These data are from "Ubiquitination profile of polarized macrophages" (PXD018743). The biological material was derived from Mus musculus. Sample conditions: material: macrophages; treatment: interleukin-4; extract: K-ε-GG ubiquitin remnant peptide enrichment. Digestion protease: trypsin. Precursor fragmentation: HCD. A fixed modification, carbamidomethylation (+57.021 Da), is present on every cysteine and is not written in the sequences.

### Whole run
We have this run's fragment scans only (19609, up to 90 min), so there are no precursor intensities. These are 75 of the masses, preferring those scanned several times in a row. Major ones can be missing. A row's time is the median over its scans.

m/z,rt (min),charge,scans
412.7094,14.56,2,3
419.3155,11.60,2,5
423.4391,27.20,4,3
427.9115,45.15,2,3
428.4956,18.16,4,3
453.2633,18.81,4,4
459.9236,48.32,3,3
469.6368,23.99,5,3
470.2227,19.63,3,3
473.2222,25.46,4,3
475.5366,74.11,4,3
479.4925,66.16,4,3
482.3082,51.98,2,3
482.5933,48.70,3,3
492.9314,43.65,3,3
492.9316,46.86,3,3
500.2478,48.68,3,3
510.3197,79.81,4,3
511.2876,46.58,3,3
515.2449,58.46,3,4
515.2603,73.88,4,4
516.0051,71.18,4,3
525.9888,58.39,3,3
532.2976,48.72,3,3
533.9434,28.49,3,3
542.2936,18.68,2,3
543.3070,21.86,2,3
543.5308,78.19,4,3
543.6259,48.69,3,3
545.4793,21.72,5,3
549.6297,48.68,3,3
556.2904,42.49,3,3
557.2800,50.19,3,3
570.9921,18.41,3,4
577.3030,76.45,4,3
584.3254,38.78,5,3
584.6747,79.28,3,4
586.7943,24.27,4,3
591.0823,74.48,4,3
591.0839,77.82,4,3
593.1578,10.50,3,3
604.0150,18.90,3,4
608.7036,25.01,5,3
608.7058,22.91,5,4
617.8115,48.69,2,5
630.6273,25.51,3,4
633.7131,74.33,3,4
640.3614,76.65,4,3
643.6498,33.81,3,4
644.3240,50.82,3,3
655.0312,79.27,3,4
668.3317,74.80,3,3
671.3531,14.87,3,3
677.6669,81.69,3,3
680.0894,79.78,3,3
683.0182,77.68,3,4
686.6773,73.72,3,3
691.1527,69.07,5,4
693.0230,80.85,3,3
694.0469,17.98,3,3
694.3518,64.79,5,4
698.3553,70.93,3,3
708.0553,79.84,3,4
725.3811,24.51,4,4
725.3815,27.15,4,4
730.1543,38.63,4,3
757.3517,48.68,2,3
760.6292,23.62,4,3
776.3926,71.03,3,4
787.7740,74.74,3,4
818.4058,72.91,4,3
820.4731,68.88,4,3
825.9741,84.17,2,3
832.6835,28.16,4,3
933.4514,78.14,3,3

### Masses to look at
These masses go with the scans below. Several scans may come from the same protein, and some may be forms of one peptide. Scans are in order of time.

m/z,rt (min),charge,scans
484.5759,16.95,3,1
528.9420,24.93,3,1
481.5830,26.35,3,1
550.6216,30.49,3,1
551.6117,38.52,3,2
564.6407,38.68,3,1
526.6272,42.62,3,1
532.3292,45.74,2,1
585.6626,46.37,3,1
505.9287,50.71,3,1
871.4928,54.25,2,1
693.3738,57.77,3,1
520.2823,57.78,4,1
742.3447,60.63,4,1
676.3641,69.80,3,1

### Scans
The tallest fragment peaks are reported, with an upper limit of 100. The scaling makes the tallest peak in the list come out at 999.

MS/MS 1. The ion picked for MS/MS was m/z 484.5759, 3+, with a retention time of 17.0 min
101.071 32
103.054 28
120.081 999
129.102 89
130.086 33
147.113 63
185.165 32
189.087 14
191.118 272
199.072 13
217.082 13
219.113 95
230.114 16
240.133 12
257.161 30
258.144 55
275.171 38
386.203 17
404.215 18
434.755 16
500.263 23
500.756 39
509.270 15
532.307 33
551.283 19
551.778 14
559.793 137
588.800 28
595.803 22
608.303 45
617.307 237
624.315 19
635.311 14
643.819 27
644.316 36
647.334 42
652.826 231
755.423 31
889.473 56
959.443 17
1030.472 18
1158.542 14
Possible sequences:
#1 FADTQK(gg)DKEQK: firm
Ions assigned: 101.071 [Imm-Q]; 120.081 [Imm-F]; 129.102 [y1-H2O]; 130.086 [y1-NH3]; 147.113 [y1]; 189.087 [internal-DT-CO]; 191.118 [a2]; 199.072 [internal-DT-H2O]; 217.082 [internal-DT]; 219.113 [b2]; 230.114 [internal-TQ]; 257.161 [y2-H2O]; 258.144 [y2-NH3]; 275.171 [y2]; 386.203 [y3-H2O]; 404.215 [y3]; 500.263 [y7-H2O++]; 500.756 [y7-NH3++]; 509.270 [y7++]; 532.307 [y4]; 551.283 [y8-NH3++]; 559.793 [y8++]; 608.303 [y9-H2O++]; 617.307 [y9++]; 643.819 [y10-H2O++]; 644.316 [y10-NH3++]; 647.334 [y5]; 652.826 [y10++]; 889.473 [y6]

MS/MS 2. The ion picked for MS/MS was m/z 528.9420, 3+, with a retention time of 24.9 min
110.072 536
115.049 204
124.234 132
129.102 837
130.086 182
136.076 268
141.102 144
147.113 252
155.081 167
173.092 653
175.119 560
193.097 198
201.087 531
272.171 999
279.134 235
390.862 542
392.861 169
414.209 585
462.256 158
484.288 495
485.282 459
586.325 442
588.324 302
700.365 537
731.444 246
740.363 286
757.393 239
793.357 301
Possible sequences:
#1 K(gg)IQTDQGNTNVPR: firm
Ions assigned: 175.119 [y1]; 272.171 [y2]; 484.288 [b3]; 485.282 [y4]; 586.325 [y5]; 700.365 [b5]; 740.363 [y7-NH3]; 757.393 [y7]

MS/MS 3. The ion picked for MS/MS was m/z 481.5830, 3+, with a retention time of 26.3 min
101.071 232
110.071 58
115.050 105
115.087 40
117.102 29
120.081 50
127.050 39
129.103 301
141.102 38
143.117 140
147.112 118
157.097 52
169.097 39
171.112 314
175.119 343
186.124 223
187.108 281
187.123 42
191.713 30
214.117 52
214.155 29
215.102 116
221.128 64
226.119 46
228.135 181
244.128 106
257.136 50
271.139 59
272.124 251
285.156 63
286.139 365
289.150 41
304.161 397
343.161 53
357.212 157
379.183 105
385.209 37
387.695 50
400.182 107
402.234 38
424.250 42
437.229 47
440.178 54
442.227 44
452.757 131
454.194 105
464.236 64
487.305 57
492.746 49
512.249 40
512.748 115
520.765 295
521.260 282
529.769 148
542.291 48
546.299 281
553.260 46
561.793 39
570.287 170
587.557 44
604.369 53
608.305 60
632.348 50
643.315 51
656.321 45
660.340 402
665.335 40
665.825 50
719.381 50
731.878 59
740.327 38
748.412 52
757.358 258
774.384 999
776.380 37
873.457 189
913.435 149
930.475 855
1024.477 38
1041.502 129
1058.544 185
Possible sequences:
#1 LGDVQGVNNK(gg)ER: firm
Ions assigned: 101.071 [Imm-Q]; 129.103 [internal-GV-CO]; 143.117 [a2]; 157.097 [internal-GV]; 171.112 [b2]; 175.119 [y1]; 186.124 [internal-VN-CO]; 187.108 [internal-DV-CO]; 214.117 [internal-VN]; 215.102 [internal-DV]; 228.135 [internal-VQ]; 271.139 [internal-GVN]; 272.124 [internal-GDV]; 285.156 [internal-VQG]; 286.139 [b3]; 304.161 [y2]; 343.161 [internal-DVQ]; 357.212 [a4]; 379.183 [y5-NH3++]; 385.209 [b4]; 387.695 [y5++]; 400.182 [internal-GDVQ]; 437.229 [y6++]; 520.765 [y8-H2O++]; 521.260 [y8-NH3++]; 529.769 [y8++]; 542.291 [a6]; 546.299 [y3]; 553.260 [b6-NH3]; 570.287 [b6]; 643.315 [y4-NH3]; 656.321 [y11-H2O++]; 660.340 [y4]; 665.335 [y11++]; 757.358 [y5-NH3]; 774.384 [y5]; 873.457 [y6]; 930.475 [y7]; 1041.502 [y8-NH3]

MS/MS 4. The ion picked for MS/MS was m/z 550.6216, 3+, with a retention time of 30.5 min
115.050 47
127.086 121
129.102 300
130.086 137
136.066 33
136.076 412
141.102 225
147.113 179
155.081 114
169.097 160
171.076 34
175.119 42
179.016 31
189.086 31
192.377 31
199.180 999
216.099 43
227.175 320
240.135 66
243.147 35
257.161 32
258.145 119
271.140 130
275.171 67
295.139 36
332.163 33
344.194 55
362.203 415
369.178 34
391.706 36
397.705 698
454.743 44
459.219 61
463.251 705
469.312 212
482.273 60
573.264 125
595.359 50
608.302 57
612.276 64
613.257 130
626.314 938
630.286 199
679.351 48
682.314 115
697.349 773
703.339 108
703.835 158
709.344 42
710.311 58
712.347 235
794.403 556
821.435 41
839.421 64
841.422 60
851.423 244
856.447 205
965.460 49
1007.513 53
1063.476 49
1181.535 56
Possible sequences:
#1 LLK(gg)TDNGPAYTSQK: firm
Ions assigned: 127.086 [internal-GP-CO]; 129.102 [y1-H2O]; 130.086 [y1-NH3]; 136.076 [Imm-Y]; 141.102 [internal-PA-CO]; 147.113 [y1]; 155.081 [internal-GP]; 169.097 [internal-PA]; 171.076 [internal-TS-H2O]; 189.086 [internal-TS]; 199.180 [a2]; 216.099 [internal-SQ]; 227.175 [b2]; 257.161 [y2-H2O]; 258.145 [y2-NH3]; 275.171 [y2]; 344.194 [y3-H2O]; 362.203 [y3]; 391.706 [b6-NH3++]; 397.705 [y7++]; 459.219 [internal-K(gg)TD]; 463.251 [y4]; 469.312 [b3]; 573.264 [internal-K(gg)TDN]; 608.302 [y5-H2O]; 626.314 [y5]; 697.349 [y6]; 703.339 [y12-H2O++]; 703.835 [y12-NH3++]; 712.347 [y12++]; 794.403 [y7]; 839.421 [b7-NH3]; 851.423 [y8]; 856.447 [b7]; 965.460 [y9]; 1007.513 [b9-NH3]; 1063.476 [y10-NH3]; 1181.535 [y11]

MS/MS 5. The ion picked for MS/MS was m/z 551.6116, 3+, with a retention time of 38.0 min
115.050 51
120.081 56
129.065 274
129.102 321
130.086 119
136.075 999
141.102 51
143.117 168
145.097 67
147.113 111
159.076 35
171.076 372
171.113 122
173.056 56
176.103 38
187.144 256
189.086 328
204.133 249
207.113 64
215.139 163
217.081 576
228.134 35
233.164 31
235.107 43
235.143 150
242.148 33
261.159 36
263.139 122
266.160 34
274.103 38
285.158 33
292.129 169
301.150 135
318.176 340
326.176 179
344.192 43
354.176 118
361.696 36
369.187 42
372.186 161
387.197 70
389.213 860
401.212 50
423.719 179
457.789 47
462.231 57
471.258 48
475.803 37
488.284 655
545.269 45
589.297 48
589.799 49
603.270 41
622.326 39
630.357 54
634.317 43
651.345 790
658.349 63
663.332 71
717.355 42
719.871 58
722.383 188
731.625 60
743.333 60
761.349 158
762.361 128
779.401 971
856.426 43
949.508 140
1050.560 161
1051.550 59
Possible sequences:
#1 TDGSK(gg)TGIGAYVANGK: firm
Ions assigned: 129.065 [internal-GA]; 129.102 [y1-H2O]; 130.086 [y1-NH3]; 136.075 [Imm-Y]; 143.117 [internal-GI-CO]; 147.113 [y1]; 159.076 [internal-TG]; 171.113 [internal-GI]; 173.056 [internal-DG]; 189.086 [a2]; 204.133 [y2]; 207.113 [internal-AY-CO]; 217.081 [b2]; 228.134 [internal-GIG]; 235.107 [internal-AY]; 235.143 [internal-YV-CO]; 242.148 [internal-IGA]; 263.139 [internal-YV]; 274.103 [b3]; 285.158 [internal-VAN]; 292.129 [internal-GAY]; 301.150 [y3-NH3]; 318.176 [y3]; 326.176 [y6++]; 344.192 [internal-K(gg)T]; 361.696 [y7++]; 369.187 [internal-GSK(gg)-H2O]; 372.186 [y4-NH3]; 387.197 [internal-GSK(gg)]; 389.213 [y4]; 401.212 [internal-K(gg)TG]; 471.258 [y5-NH3]; 488.284 [y5]; 603.270 [b5]; 634.317 [y6-NH3]; 651.345 [y6]; 722.383 [y7]; 743.333 [b7-H2O]; 761.349 [b7]; 779.401 [y8]; 949.508 [y10]; 1050.560 [y11]

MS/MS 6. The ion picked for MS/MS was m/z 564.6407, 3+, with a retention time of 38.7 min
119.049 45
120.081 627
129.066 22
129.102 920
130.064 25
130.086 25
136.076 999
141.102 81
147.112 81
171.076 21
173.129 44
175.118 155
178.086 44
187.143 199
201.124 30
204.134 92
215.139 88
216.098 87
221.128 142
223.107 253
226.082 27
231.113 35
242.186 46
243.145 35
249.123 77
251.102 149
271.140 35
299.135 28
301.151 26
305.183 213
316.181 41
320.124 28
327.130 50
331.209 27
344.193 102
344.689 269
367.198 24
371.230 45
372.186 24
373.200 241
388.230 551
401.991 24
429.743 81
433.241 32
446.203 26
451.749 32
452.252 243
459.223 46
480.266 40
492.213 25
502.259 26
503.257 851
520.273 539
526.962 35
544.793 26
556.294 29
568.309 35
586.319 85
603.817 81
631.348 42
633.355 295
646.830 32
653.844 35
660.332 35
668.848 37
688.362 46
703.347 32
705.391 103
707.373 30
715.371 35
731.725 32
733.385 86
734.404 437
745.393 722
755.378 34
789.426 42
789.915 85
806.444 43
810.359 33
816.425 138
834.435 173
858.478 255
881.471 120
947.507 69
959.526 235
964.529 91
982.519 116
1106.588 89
Possible sequences:
#1 LKENTFTIK(gg)DGGVR: firm
Ions assigned: 120.081 [Imm-F]; 175.118 [y1]; 242.186 [b2]; 331.209 [y3]; 367.198 [b6++]; 371.230 [b3]; 372.186 [internal-KEN]; 373.200 [y6++]; 388.230 [y4]; 429.743 [y7++]; 480.266 [y8++]; 503.257 [y5]; 544.793 [y9-H2O++]; 568.309 [b5-H2O]; 586.319 [b5]; 705.391 [a6]; 715.371 [b6-H2O]; 733.385 [b6]; 745.393 [y6]; 789.915 [y13++]; 806.444 [a7]; 816.425 [b7-H2O]; 834.435 [b7]; 858.478 [y7]; 959.526 [y8]; 1106.588 [y9]

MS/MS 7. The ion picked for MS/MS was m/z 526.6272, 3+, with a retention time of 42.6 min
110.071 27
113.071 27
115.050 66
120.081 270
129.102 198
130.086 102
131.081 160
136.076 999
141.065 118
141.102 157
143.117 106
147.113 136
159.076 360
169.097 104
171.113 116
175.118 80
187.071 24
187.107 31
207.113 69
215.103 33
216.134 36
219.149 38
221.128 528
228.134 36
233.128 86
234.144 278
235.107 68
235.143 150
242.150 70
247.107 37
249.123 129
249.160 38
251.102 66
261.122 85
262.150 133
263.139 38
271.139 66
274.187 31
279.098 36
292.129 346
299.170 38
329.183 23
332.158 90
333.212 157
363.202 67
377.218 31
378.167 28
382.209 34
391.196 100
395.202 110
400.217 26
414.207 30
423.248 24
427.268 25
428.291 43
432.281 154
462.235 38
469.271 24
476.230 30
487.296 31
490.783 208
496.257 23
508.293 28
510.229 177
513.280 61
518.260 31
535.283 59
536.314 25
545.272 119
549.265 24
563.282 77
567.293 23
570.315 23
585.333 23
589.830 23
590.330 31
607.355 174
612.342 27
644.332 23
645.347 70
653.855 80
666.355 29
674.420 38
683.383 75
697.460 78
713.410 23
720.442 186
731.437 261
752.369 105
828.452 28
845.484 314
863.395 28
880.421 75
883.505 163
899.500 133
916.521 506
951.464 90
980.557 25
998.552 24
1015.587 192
Possible sequences:
#1 TGIGAYVANGK(gg)VVSK: firm
Ions assigned: 129.102 [y1-H2O]; 130.086 [y1-NH3]; 131.081 [a2]; 136.076 [Imm-Y]; 141.065 [b2-H2O]; 143.117 [internal-GI-CO]; 147.113 [y1]; 159.076 [b2]; 169.097 [internal-VS-H2O]; 171.113 [internal-GI]; 187.107 [internal-VS]; 207.113 [internal-AY-CO]; 216.134 [y2-H2O]; 228.134 [internal-GIG]; 234.144 [y2]; 235.107 [internal-AY]; 235.143 [internal-YV-CO]; 242.150 [internal-IGA]; 263.139 [internal-YV]; 292.129 [internal-GAY]; 299.170 [internal-GIGA]; 329.183 [b4]; 333.212 [y3]; 382.209 [b5-H2O]; 391.196 [internal-GAYV]; 400.217 [b5]; 414.207 [internal-NGK(gg)]; 423.248 [y7++]; 432.281 [y4]; 508.293 [y9++]; 513.280 [internal-NGK(gg)V]; 535.283 [a6]; 545.272 [b6-H2O]; 563.282 [b6]; 589.830 [y10++]; 590.330 [y10++ 13C]; 645.347 [y12-NH3++]; 653.855 [y12++]; 674.420 [y5]; 731.437 [y6]; 828.452 [y7-NH3]; 845.484 [y7]; 899.500 [y8-NH3]; 916.521 [y8]; 998.552 [y9-NH3]; 1015.587 [y9]

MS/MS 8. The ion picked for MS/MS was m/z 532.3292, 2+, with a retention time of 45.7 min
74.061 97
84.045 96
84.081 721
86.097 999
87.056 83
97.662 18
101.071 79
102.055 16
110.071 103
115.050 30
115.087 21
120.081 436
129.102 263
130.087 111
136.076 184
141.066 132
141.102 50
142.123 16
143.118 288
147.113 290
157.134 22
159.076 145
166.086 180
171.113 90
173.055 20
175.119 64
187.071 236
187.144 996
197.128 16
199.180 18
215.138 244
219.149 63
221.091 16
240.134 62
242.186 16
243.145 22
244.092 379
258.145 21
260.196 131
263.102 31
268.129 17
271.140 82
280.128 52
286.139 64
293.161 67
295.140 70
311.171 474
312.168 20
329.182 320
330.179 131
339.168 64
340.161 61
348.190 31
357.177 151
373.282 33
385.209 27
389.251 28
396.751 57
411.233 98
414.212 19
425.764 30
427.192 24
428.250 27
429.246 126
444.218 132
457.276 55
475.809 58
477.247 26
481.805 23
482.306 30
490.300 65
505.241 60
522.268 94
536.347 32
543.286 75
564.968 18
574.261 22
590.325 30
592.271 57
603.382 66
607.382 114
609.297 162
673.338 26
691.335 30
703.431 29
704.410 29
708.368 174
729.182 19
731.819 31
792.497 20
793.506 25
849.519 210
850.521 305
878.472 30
Possible sequences:
#1 TLK(gg)AYLIK: firm
Ions assigned: 74.061 [a1]; 84.081 [Imm-K-NH3]; 86.097 [Imm-L/I]; 129.102 [y1-H2O]; 130.087 [y1-NH3]; 136.076 [Imm-Y]; 147.113 [y1]; 187.144 [a2]; 197.128 [b2-H2O]; 215.138 [b2]; 242.186 [y2-H2O]; 260.196 [y2]; 348.190 [internal-AYL]; 373.282 [y3]; 457.276 [b3]; 477.247 [internal-K(gg)AY]; 481.805 [y7++]; 536.347 [y4]; 590.325 [internal-LK(gg)AY]; 607.382 [y5]; 849.519 [y6]

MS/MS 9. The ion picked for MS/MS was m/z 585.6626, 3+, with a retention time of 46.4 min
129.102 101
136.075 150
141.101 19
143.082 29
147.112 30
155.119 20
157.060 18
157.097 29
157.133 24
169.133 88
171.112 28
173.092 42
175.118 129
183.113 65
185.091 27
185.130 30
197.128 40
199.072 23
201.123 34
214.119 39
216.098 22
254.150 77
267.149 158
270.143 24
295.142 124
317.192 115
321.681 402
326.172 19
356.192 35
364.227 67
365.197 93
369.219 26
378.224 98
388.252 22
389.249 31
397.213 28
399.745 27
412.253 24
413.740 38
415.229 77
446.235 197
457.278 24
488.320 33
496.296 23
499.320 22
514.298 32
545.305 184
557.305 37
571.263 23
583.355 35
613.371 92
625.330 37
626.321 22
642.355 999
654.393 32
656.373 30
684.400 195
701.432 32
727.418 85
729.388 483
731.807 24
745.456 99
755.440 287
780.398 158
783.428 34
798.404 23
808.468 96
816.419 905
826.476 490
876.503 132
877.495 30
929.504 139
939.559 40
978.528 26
Possible sequences:
#1 ATK(gg)VVAAALSSPVEAAR: firm
Ions assigned: 143.082 [internal-AA]; 157.097 [internal-SP-CO]; 157.133 [internal-AL-CO]; 169.133 [internal-PV-CO]; 171.112 [internal-VA]; 173.092 [b2]; 175.118 [y1]; 183.113 [internal-LS-H2O]; 185.091 [internal-SP]; 185.130 [internal-AL]; 197.128 [internal-PV]; 201.123 [internal-LS]; 214.119 [internal-AAA]; 317.192 [y3]; 321.681 [y6++]; 326.172 [internal-PVE]; 356.192 [y7-H2O++]; 365.197 [y7++]; 369.219 [b7-H2O++]; 378.224 [b7++]; 413.740 [b8++]; 415.229 [b3]; 446.235 [y4]; 514.298 [b4]; 545.305 [y5]; 613.371 [b5]; 625.330 [y6-NH3]; 642.355 [y6]; 684.400 [b6]; 729.388 [y7]; 755.440 [b7]; 783.428 [y15-NH3++]; 798.404 [y8-H2O]; 808.468 [b8-H2O]; 816.419 [y8]; 826.476 [b8]; 929.504 [y9]; 939.559 [b9]

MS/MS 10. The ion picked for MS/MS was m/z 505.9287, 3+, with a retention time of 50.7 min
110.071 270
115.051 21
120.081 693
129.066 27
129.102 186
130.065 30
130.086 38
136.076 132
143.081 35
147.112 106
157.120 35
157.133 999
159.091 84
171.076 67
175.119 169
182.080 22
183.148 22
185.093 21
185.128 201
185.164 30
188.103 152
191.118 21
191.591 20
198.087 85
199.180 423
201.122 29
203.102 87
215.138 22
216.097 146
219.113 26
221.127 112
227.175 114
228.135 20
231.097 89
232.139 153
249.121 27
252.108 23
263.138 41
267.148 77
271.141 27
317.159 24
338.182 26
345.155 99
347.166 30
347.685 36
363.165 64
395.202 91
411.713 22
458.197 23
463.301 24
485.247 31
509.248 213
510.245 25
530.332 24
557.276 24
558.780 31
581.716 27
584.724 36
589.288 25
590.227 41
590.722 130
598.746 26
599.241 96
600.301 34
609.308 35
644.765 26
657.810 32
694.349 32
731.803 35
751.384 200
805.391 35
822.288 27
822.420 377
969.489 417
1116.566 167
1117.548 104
Possible sequences:
#1 AINTFFAK(gg)NGYR: firm
Ions assigned: 120.081 [Imm-F]; 136.076 [Imm-Y]; 157.133 [a2]; 175.119 [y1]; 185.128 [b2]; 188.103 [internal-NT-CO]; 191.118 [internal-FA-CO]; 198.087 [internal-NT-H2O]; 216.097 [internal-NT]; 219.113 [internal-FA]; 221.127 [internal-TF-CO]; 228.135 [internal-IN]; 249.121 [internal-TF]; 338.182 [y2]; 345.155 [internal-NTF-H2O]; 363.165 [internal-NTF]; 395.202 [y3]; 411.713 [y6++]; 485.247 [y7++]; 509.248 [y4]; 558.780 [y8++]; 600.301 [y9-H2O++]; 609.308 [y9++]; 657.810 [y10-NH3++]; 694.349 [b6]; 751.384 [y5]; 805.391 [y6-NH3]; 822.420 [y6]; 969.489 [y7]; 1116.566 [y8]

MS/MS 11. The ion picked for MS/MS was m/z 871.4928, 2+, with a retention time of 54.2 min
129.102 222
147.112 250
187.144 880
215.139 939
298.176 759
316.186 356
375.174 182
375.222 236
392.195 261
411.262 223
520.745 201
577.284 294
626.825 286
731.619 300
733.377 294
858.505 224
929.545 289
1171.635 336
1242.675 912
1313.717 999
Possible sequences:
#1 TLTLAANQALQK(gg)VEK: firm
Ions assigned: 129.102 [y1-H2O]; 147.112 [y1]; 187.144 [a2]; 215.139 [b2]; 298.176 [b3-H2O]; 316.186 [b3]; 375.222 [y3]; 411.262 [b4-H2O]; 858.505 [y6]; 929.545 [y7]; 1171.635 [y9]; 1242.675 [y10]; 1313.717 [y11]

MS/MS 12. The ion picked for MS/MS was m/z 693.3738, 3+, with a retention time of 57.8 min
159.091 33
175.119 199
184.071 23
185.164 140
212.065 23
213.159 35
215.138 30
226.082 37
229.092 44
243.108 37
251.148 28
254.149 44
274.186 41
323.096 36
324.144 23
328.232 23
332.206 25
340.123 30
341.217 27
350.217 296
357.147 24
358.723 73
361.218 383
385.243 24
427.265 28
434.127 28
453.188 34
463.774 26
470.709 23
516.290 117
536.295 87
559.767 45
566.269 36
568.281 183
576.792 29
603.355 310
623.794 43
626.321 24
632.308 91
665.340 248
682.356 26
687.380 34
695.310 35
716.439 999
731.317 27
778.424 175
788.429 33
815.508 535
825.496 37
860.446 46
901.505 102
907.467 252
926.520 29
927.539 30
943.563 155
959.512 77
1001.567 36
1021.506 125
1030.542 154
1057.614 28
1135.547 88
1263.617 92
Possible sequences:
#1 VIHWELENNQVLK(gg)SVR: firm
Ions assigned: 159.091 [Imm-W]; 175.119 [y1]; 185.164 [a2]; 213.159 [b2]; 229.092 [internal-NN]; 243.108 [internal-NQ]; 251.148 [internal-IH]; 274.186 [y2]; 324.144 [internal-HW]; 332.206 [b3-H2O]; 341.217 [internal-QVL]; 350.217 [b3]; 358.723 [y5++]; 361.218 [y3]; 453.188 [internal-HWE]; 463.774 [y7-NH3++]; 536.295 [b4]; 559.767 [b9-NH3++]; 566.269 [internal-IHWE]; 568.281 [b9++]; 603.355 [y4]; 623.794 [b10-NH3++]; 632.308 [b10++]; 665.340 [b5]; 716.439 [y5]; 778.424 [b6]; 815.508 [y6]; 907.467 [b7]; 943.563 [y7]; 1021.506 [b8]; 1057.614 [y8]; 1135.547 [b9]; 1263.617 [b10]

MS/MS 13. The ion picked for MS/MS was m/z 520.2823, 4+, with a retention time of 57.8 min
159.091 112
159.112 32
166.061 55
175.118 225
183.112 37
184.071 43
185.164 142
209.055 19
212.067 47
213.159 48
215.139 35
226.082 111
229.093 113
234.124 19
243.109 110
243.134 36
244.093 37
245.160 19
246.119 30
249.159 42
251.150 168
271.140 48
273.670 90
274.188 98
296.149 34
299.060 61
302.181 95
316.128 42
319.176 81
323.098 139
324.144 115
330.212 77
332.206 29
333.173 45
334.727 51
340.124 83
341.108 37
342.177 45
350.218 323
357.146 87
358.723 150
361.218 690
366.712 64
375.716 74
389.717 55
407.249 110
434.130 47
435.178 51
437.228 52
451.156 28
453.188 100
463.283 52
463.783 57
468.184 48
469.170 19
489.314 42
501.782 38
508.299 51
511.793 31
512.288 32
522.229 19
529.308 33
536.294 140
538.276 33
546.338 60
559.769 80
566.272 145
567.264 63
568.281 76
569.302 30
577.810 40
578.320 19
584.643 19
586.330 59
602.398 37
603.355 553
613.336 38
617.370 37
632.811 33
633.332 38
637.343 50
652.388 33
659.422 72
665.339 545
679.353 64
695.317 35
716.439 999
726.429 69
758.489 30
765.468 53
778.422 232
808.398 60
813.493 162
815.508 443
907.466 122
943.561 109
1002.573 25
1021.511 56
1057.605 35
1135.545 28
The same neutral mass as scan 12, in a different charge state and at about the same time. Shared peaks include that scan's y2, y3, y4, y5, y5++, y6, y7 and y8.
Possible sequences:
#1 VIHWELENNQVLK(gg)SVR: firm
Ions assigned: 159.091 [Imm-W]; 175.118 [y1]; 185.164 [a2]; 213.159 [b2]; 215.139 [internal-EL-CO]; 226.082 [internal-EN-H2O]; 229.093 [internal-NN]; 243.109 [internal-NQ]; 243.134 [internal-EL]; 244.093 [internal-EN]; 251.150 [internal-IH]; 274.188 [y2]; 296.149 [internal-HW-CO]; 302.181 [y4++]; 316.128 [internal-WE]; 324.144 [internal-HW]; 332.206 [b3-H2O]; 333.173 [b5++]; 342.177 [internal-NQV]; 350.218 [b3]; 358.723 [y5++]; 361.218 [y3]; 389.717 [b6++]; 435.178 [internal-HWE-H2O]; 437.228 [internal-IHW]; 453.188 [internal-HWE]; 463.283 [y7-H2O++]; 463.783 [y7-H2O++ 13C]; 508.299 [a4]; 529.308 [y8++]; 536.294 [b4]; 559.769 [b9-NH3++]; 566.272 [internal-IHWE]; 568.281 [b9++]; 577.810 [y9-NH3++]; 586.330 [y9++]; 603.355 [y4]; 637.343 [a5]; 665.339 [b5]; 716.439 [y5]; 778.422 [b6]; 815.508 [y6]; 907.466 [b7]; 943.561 [y7]; 1021.511 [b8]; 1057.605 [y8]; 1135.545 [b9]

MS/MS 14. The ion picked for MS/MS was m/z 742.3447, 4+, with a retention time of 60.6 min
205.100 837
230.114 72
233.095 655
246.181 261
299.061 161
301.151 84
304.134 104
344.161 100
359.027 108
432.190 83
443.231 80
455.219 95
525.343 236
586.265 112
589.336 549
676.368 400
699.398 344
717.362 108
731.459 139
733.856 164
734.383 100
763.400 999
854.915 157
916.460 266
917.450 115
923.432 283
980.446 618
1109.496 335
Possible sequences:
#1 TMAQTAIK(gg)AMHQAQTMEGCSSPM(ox)VVK: good
Ions assigned: 205.100 [a2]; 230.114 [internal-QT]; 233.095 [b2]; 246.181 [y2]; 301.151 [internal-AQT]; 304.134 [b3]; 344.161 [internal-PM(ox)V]; 432.190 [b4]; 443.231 [internal-PM(ox)VV]; 586.265 [b6-H2O]; 589.336 [y5]; 676.368 [y6]; 699.398 [y7-CH4SO]; 717.362 [b7]; 763.400 [y7]; 854.915 [b15-H2O++]; 916.460 [y9-CH4SO]; 923.432 [y8]; 980.446 [y9]; 1109.496 [y10]

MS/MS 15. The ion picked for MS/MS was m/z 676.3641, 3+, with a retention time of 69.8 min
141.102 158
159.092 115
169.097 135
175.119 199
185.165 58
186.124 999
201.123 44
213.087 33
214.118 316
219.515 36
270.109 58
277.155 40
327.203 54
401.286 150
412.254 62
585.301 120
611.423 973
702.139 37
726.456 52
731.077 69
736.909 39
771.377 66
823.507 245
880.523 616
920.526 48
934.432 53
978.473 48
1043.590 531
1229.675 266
Possible sequences:
#1 NVLDNK(gg)WYGPDPILIR: firm
Ions assigned: 159.092 [Imm-W]; 175.119 [y1]; 186.124 [a2]; 213.087 [internal-PD]; 214.118 [b2]; 270.109 [internal-GPD]; 327.203 [b3]; 401.286 [y3]; 412.254 [y7++]; 585.301 [internal-LDNK(gg)]; 611.423 [y5]; 726.456 [y6]; 823.507 [y7]; 880.523 [y8]; 1043.590 [y9]; 1229.675 [y10]

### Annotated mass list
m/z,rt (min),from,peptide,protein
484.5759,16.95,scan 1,FADTQK(gg)DKEQK,Celf1
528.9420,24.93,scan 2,K(gg)IQTDQGNTNVPR,gag-pol
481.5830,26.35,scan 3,LGDVQGVNNK(gg)ER,gag-pol
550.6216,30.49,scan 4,LLK(gg)TDNGPAYTSQK,gag-pol
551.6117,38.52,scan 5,TDGSK(gg)TGIGAYVANGK,gag-pol
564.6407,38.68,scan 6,LKENTFTIK(gg)DGGVR,Elp2
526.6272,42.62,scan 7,TGIGAYVANGK(gg)VVSK,gag-pol
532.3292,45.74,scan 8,TLK(gg)AYLIK,gag-pol
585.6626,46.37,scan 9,ATK(gg)VVAAALSSPVEAAR,gag-pol
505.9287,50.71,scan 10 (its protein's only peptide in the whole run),AINTFFAK(gg)NGYR,Larp4 (rests on one peptide)
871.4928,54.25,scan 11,TLTLAANQALQK(gg)VEK,gag-pol
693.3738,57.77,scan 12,VIHWELENNQVLK(gg)SVR,Elp2
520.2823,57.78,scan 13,VIHWELENNQVLK(gg)SVR,Elp2
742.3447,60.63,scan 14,TMAQTAIK(gg)AMHQAQTMEGCSSPM(ox)VVK,Celf1
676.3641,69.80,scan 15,NVLDNK(gg)WYGPDPILIR,gag-pol

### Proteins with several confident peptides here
- Scans 1 and 14: 2 peptides of CUGBP Elav-like family member 1 (Celf1, P28659). These scans cover residues 159-195 of its 486 residues.
- Scans 2, 3, 4, 5, 7, 8, 9, 11 and 15: 9 peptides of Putative gag-pol protein (gag-pol, Q1W5W7). These scans cover residues 474-488, 634-653, 750-766, 878-891, 923-930, 986-1001 and 1026-1050 of its 1067 residues.
- Scans 6, 12 and 13: 2 peptides of Elongator complex protein 2 (Elp2, Q91WG4). These scans cover residues 87-102 and 254-267 of its 831 residues.